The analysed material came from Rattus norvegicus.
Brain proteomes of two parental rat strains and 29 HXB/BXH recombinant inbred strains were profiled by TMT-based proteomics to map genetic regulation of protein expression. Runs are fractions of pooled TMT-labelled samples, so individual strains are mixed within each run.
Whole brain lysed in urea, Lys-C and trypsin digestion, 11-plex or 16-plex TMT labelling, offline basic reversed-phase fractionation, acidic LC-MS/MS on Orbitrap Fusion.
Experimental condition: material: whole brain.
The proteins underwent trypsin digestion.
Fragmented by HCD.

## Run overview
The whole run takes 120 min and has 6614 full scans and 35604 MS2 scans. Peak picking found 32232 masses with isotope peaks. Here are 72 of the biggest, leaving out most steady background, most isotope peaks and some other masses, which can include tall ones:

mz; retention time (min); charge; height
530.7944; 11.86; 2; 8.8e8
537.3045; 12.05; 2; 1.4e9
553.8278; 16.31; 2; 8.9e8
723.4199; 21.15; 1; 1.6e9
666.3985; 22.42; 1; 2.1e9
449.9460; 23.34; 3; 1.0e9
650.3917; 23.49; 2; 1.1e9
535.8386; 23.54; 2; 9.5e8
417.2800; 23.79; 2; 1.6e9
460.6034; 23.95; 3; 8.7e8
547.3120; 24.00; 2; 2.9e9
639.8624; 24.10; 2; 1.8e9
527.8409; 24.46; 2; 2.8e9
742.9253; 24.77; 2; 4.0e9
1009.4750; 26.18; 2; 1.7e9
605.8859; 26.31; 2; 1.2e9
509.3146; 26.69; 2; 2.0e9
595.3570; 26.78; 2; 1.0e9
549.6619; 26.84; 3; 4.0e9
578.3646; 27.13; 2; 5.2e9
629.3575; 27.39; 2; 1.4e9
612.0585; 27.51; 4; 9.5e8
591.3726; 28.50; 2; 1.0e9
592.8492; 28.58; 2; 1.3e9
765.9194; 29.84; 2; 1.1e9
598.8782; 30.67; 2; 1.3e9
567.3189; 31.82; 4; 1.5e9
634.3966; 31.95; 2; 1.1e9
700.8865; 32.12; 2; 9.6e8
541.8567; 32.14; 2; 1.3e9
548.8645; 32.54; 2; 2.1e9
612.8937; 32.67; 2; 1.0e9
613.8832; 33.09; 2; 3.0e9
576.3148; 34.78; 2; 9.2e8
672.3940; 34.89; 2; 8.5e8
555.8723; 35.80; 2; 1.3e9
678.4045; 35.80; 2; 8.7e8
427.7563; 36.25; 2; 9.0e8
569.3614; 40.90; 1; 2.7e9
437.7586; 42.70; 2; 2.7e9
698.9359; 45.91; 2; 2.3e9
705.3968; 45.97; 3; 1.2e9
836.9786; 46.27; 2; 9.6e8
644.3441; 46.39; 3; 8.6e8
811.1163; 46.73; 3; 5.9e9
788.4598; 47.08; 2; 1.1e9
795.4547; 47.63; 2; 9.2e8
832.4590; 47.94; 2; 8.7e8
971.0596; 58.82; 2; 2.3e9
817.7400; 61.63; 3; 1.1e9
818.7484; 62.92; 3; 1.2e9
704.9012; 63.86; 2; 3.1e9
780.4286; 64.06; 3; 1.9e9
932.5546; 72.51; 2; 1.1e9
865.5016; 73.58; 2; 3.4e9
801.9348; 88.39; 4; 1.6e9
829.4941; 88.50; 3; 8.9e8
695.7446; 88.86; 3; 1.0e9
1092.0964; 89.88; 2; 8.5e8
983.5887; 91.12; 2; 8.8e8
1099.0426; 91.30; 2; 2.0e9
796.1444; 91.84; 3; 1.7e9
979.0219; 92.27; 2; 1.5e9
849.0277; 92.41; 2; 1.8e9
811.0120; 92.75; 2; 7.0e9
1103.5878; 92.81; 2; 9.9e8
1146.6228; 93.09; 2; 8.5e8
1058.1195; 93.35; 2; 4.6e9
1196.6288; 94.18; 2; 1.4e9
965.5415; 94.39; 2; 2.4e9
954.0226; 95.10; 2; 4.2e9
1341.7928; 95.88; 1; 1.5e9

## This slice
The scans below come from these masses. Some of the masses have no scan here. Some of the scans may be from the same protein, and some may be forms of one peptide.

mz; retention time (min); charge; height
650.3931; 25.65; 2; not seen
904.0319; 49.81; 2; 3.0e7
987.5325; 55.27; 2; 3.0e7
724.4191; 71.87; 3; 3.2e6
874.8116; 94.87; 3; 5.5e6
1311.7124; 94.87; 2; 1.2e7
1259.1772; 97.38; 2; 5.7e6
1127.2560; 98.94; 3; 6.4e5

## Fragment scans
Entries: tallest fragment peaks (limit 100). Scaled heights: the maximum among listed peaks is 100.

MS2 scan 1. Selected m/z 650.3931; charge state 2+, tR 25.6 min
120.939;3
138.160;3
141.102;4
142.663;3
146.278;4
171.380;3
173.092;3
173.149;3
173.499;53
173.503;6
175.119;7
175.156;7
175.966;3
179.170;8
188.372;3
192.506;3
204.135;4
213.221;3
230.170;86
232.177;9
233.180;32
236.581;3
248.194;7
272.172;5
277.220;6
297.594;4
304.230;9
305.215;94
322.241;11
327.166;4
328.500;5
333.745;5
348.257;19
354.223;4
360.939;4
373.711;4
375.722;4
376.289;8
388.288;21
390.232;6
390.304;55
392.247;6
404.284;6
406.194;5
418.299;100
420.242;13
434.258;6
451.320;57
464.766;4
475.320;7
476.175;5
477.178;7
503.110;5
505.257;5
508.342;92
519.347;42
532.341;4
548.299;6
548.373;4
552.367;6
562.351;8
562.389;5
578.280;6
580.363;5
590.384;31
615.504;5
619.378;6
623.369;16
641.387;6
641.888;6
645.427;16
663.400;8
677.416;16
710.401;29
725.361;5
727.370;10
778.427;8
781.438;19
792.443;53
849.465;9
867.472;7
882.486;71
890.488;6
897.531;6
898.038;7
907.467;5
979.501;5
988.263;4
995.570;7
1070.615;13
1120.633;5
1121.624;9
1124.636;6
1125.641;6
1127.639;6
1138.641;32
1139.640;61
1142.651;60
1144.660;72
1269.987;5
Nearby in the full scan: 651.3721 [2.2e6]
Fragment annotation: 451.320 [y1+ +K(+304.21)]; 508.342 [y2+ +G]; 623.369 [y3+ +D]; 710.401 [y4+ +S]; 781.438 [y5+ +A]; 882.486 [y6+ +T]; 418.299 [b1+ +(+304.21)-I]; 519.347 [b2+ +T]; 590.384 [b3+ +A]; 677.416 [b4+ +S]; 792.443 [b5+ +D]; 849.465 [b6+ +G]; 390.304 [a1+]; 562.389 [a3+]; 641.387 [prec-H2O++]; 305.215 [whole tag]; 641.888 [prec-H2O++ isotope]
Proposed sequence: (+304.21)-ITASDGK(+304.21), probability 99%

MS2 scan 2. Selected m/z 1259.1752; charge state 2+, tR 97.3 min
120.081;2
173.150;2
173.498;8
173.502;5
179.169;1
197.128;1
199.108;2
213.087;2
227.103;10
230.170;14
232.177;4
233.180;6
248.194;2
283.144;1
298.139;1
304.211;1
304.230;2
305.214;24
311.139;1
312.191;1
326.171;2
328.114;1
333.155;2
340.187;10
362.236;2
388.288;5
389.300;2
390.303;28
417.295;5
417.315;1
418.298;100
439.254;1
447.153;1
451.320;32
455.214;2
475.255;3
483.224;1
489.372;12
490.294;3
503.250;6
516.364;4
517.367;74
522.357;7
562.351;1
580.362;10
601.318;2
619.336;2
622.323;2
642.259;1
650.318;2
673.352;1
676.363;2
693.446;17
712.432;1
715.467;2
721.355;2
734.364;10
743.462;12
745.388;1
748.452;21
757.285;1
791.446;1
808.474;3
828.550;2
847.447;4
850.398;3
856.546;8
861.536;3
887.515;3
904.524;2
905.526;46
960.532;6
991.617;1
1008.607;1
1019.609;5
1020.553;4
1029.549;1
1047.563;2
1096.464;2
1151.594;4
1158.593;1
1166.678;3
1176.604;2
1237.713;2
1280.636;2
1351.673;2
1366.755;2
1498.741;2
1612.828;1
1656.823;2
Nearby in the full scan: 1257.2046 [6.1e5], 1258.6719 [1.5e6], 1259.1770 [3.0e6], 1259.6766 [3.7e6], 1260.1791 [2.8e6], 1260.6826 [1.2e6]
Fragment annotation: 451.320 [y1+ +K(+304.21)]; 580.362 [y2+ +E]; 693.446 [y3+ +L]; 808.474 [y4+ +D]; 905.526 [y5+ +P]; 1020.553 [y6+ +D]; 1151.594 [y7+ +M]; 1280.636 [y8+ +E]; 1351.673 [y9+ +A]; 1498.741 [y10+ +F]; 418.298 [b1+ +(+304.21)-L]; 517.367 [b2+ +V]; 743.462 [b4+ +PE]; 856.546 [b5+ +I]; 1019.609 [b6+ +Y]; 1166.678 [b7+ +F]; 1237.713 [b8+ +A]; 1366.755 [b9+ +E]; 1612.828 [b11+ +MD]; 562.351 [y2-H2O+]; 791.446 [y4-NH3+]; 887.515 [y5-H2O+]; 390.303 [a1+]; 489.372 [a2+]; 715.467 [a4+]; 828.550 [a5+]; 991.617 [a6+]; 197.128 [int. VP]; 199.108 [int. PE-CO]; 213.087 [int. DP]; 227.103 [int. PE]; 283.144 [int. YF-CO]; 311.139 [int. YF]; 326.171 [int. VPE]; 328.114 [int. DPD]; 340.187 [int. PEI]; 439.254 [int. VPEI]; 447.153 [int. AEMD]; 455.214 [int. PDLE]; 503.250 [int. PEIY]; 650.318 [int. PEIYF]; 721.355 [int. PEIYFA]; 120.081 [Imm-F]; 305.214 [whole tag]
Proposed sequence: (+304.21)-LVPEIYFAEMDPDLEK(+304.21), probability 99%

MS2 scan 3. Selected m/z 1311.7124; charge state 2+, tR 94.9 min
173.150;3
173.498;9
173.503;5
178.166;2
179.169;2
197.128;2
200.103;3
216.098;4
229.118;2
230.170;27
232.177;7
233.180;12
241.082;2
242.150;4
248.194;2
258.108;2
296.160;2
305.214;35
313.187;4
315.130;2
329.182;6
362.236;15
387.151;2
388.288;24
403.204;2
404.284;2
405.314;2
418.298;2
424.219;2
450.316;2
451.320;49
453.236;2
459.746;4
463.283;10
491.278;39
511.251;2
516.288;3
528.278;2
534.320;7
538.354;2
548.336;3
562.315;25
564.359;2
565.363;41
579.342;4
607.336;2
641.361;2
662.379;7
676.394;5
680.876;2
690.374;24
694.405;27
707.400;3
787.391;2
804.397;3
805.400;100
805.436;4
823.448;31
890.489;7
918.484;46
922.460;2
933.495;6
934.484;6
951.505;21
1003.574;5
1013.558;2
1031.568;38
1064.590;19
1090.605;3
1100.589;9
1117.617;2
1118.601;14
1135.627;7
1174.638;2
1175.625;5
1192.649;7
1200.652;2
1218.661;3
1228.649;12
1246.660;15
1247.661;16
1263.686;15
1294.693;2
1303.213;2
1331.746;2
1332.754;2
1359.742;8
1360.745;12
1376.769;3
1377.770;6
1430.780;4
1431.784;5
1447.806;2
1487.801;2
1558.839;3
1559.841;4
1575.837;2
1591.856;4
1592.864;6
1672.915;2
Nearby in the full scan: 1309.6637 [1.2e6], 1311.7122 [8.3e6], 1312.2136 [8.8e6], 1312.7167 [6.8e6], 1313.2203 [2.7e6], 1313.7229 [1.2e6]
Fragment annotation: 451.320 [y1+ +K(+304.21)]; 565.363 [y2+ +N]; 694.405 [y3+ +E]; 823.448 [y4+ +E]; 951.505 [y5+ +Q]; 1064.590 [y6+ +L]; 1192.649 [y7+ +Q]; 1263.686 [y8+ +A]; 1376.769 [y9+ +I]; 1591.856 [y11+ +SQ]; 362.236 [b1+ +(+304.21)-G]; 491.278 [b2+ +E]; 562.315 [b3+ +A]; 690.374 [b4+ +Q]; 805.400 [b5+ +D]; 918.484 [b6+ +L]; 1031.568 [b7+ +L]; 1118.601 [b8+ +S]; 1246.660 [b9+ +Q]; 1359.742 [b10+ +I]; 1430.780 [b11+ +A]; 1558.839 [b12+ +Q]; 548.336 [y2-NH3+]; 676.394 [y3-H2O+]; 805.436 [y4-H2O+]; 933.495 [y5-H2O+]; 934.484 [y5-NH3+]; 1174.638 [y7-H2O+]; 1175.625 [y7-NH3+]; 1487.801 [y10-NH3+]; 787.391 [b5-H2O+]; 1013.558 [b7-H2O+]; 1100.589 [b8-H2O+]; 1228.649 [b9-H2O+]; 463.283 [a2+]; 534.320 [a3+]; 662.379 [a4+]; 890.489 [a6+]; 1003.574 [a7+]; 1090.605 [a8+]; 1218.661 [a9+]; 1331.746 [a10+]; 1303.213 [prec-NH3++]; 200.103 [int. AQ]; 216.098 [int. SQ]; 229.118 [int. DL]; 242.150 [int. QI]; 258.108 [int. QE]; 313.187 [int. QIA]; 315.130 [int. AQD]; 329.182 [int. LSQ]; 387.151 [int. QEE]; 305.214 [whole tag]; 1247.661 [b9+ isotope]; 1332.754 [a10+ isotope]; 1360.745 [b10+ isotope]; 1431.784 [b11+ isotope]; 1559.841 [b12+ isotope]; 1592.864 [y11+ isotope]
Proposed sequence: (+304.21)-GEAQDLLSQIAQLQEENK(+304.21), probability 99%

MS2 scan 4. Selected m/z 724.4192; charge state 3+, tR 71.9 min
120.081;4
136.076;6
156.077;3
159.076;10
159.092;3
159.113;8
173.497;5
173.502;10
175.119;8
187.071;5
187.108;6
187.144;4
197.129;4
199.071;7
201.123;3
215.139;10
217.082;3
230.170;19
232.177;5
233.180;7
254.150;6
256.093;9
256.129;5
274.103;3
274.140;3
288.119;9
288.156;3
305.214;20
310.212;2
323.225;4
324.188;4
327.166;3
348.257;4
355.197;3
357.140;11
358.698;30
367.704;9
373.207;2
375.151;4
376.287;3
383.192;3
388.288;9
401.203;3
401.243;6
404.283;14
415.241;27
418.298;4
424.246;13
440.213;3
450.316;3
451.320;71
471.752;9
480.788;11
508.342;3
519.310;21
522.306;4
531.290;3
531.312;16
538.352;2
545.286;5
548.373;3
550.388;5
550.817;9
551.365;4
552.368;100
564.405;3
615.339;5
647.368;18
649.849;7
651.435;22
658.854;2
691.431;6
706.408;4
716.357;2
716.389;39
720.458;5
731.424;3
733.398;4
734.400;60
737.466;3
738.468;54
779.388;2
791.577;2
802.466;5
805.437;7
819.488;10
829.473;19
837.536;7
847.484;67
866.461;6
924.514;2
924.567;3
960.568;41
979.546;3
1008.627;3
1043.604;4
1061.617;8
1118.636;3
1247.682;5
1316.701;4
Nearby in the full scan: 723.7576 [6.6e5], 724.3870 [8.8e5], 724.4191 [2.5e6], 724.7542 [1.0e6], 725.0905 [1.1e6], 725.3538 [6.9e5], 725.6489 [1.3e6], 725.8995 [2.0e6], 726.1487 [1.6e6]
Fragment annotation: 451.320 [y1+ +K(+304.21)]; 552.368 [y2+ +T]; 651.435 [y3+ +V]; 738.468 [y4+ +S]; 837.536 [y5+ +V]; 924.567 [y6+ +S]; 404.283 [b1+ +(+304.21)-V]; 519.310 [b2+ +D]; 647.368 [b3+ +Q]; 734.400 [b4+ +S]; 847.484 [b5+ +I]; 960.568 [b6+ +L]; 1061.617 [b7+ +T]; 1118.636 [b8+ +G]; 1247.682 [b9+ +E]; 720.458 [y4-H2O+]; 716.389 [b4-H2O+]; 829.473 [b5-H2O+]; 1043.604 [b7-H2O+]; 1316.701 [b10-H2O+]; 376.287 [a1+]; 706.408 [a4+]; 819.488 [a5+]; 159.076 [int. TG]; 159.113 [int. SV-CO]; 187.071 [int. GE]; 187.108 [int. SV]; 187.144 [int. LT-CO]; 197.129 [int. LT-H2O]; 199.071 [int. ES-H2O]; 201.123 [int. SI]; 215.139 [int. LT]; 217.082 [int. ES]; 256.093 [int. GES-H2O]; 256.129 [int. SVS-H2O]; 274.103 [int. GES]; 274.140 [int. SVS]; 288.119 [int. TGE]; 288.156 [int. SVT]; 373.207 [int. SVSV]; 375.151 [int. TGES]; 401.203 [int. LTGE]; 305.214 [whole tag]
Proposed sequence: (+304.21)-VDQSILTGESVSVTK(+304.21), probability 99%

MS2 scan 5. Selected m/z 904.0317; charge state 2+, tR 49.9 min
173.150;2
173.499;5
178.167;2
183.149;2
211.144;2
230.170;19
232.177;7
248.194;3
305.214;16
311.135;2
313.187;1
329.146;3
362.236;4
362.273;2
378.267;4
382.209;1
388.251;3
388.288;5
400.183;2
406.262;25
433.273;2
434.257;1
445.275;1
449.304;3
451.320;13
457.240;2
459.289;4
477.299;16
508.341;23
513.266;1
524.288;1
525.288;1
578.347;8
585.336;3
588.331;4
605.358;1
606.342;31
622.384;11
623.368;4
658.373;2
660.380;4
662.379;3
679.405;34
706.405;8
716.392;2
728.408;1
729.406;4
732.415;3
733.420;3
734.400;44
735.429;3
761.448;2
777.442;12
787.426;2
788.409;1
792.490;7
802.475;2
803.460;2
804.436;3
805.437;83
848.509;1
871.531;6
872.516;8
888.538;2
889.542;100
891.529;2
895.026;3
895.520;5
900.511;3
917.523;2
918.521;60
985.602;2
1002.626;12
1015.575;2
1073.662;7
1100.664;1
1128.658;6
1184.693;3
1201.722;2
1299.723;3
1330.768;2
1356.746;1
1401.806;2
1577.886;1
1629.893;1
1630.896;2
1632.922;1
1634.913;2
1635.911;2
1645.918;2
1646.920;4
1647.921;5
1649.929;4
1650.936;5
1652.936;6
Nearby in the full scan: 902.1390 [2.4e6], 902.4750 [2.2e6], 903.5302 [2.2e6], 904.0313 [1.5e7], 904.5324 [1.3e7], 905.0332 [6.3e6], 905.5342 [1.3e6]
Fragment annotation: 451.320 [y1+ +K(+304.21)]; 508.341 [y2+ +G]; 622.384 [y3+ +N]; 679.405 [y4+ +G]; 792.490 [y5+ +L]; 889.542 [y6+ +P]; 445.275 [y6++]; 1002.626 [y7+ +L]; 1073.662 [y8+ +A]; 1201.722 [y9+ +Q]; 1330.768 [y10+ +E]; 1401.806 [y11+ +A]; 406.262 [b1+ +(+304.21)-T]; 477.299 [b2+ +A]; 606.342 [b3+ +E]; 734.400 [b4+ +Q]; 805.437 [b5+ +A]; 918.521 [b6+ +L]; 1015.575 [b7+ +P]; 1128.658 [b8+ +L]; 1299.723 [b10+ +GN]; 1356.746 [b11+ +G]; 605.358 [y3-NH3+]; 662.379 [y4-NH3+]; 872.516 [y6-NH3+]; 985.602 [y7-NH3+]; 1184.693 [y9-NH3+]; 459.289 [b2-H2O+]; 588.331 [b3-H2O+]; 716.392 [b4-H2O+]; 787.426 [b5-H2O+]; 788.409 [b5-NH3+]; 900.511 [b6-H2O+]; 378.267 [a1+]; 449.304 [a2+]; 578.347 [a3+]; 706.405 [a4+]; 777.442 [a5+]; 1100.664 [a8+]; 895.026 [prec-H2O++]; 895.520 [prec-NH3++]; 183.149 [int. LP-CO]; 211.144 [int. LP]; 311.135 [int. AEQ-H2O]; 313.187 [int. QAL]; 329.146 [int. AEQ]; 382.209 [int. PLGN]; 400.183 [int. AEQA]; 305.214 [whole tag]
Proposed sequence: (+304.21)-TAEQALPLGNGK(+304.21), probability 99%

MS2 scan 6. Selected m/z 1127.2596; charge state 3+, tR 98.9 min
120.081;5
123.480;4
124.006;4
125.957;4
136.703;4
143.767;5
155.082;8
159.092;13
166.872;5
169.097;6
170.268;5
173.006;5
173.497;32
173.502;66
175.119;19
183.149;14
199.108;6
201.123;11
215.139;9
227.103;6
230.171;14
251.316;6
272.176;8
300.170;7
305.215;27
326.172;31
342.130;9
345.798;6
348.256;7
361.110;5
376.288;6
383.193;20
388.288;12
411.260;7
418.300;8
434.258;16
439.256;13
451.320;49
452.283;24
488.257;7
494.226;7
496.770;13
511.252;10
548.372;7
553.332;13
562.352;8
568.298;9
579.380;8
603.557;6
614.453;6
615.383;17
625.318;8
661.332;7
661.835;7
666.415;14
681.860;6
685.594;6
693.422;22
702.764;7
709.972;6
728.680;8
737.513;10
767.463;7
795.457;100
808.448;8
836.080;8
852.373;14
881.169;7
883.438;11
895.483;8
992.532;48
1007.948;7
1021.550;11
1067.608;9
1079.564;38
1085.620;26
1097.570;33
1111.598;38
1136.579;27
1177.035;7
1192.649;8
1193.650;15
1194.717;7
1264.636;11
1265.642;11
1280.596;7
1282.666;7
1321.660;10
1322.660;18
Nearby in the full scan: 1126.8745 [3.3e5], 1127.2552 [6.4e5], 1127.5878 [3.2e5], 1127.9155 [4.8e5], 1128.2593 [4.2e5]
Fragment annotation: 451.320 [y1+ +K(+304.21)]; 579.380 [y2+ +Q]; 693.422 [y3+ +N]; 808.448 [y4+ +D]; 895.483 [y5+ +S]; 992.532 [y6+ +P]; 496.770 [y6++]; 1079.564 [y7+ +S]; 1192.649 [y8+ +I]; 452.283 [b1+ +(+304.21)-F]; 553.332 [b2+ +T]; 666.415 [b3+ +L]; 795.457 [b4+ +E]; 1021.550 [b6+ +PE]; 1136.579 [b7+ +D]; 1264.636 [b8+ +Q]; 1321.660 [b9+ +G]; 562.352 [y2-NH3+]; 488.257 [y6-NH3++]; 767.463 [a4+]; 326.172 [int. PLD]; 342.130 [int. PED]; 383.193 [int. GPLD]; 411.260 [int. LISP]; 439.256 [int. PLDI]; 568.298 [int. PLDIE]; 120.081 [Imm-F]; 159.092 [Imm-W]; 305.215 [whole tag]; 1265.642 [b8+ isotope]
Proposed sequence: (+304.21)-FTLEPEDQGPLDIEWLISPSDNQK(+304.21), probability 99%

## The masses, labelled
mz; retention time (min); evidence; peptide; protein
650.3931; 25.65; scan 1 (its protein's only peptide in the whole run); (+304.21)-ITASDGK(+304.21); Fat2 (rests on one peptide)
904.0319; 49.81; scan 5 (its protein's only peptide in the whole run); (+304.21)-TAEQALPLGNGK(+304.21); Slc6a11 (rests on one peptide)
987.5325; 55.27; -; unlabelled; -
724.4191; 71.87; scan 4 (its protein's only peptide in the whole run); (+304.21)-VDQSILTGESVSVTK(+304.21); Atp2a3 (rests on one peptide)
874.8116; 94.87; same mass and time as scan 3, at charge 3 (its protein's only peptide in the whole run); (+304.21)-GEAQDLLSQIAQLQEENK(+304.21); Rilpl1 (rests on one peptide)
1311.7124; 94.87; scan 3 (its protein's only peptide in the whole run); (+304.21)-GEAQDLLSQIAQLQEENK(+304.21); Rilpl1 (rests on one peptide)
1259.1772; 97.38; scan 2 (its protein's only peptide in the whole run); (+304.21)-LVPEIYFAEMDPDLEK(+304.21); Ubr1 (rests on one peptide)
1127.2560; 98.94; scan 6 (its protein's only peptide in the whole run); (+304.21)-FTLEPEDQGPLDIEWLISPSDNQK(+304.21); Cxadr (rests on one peptide)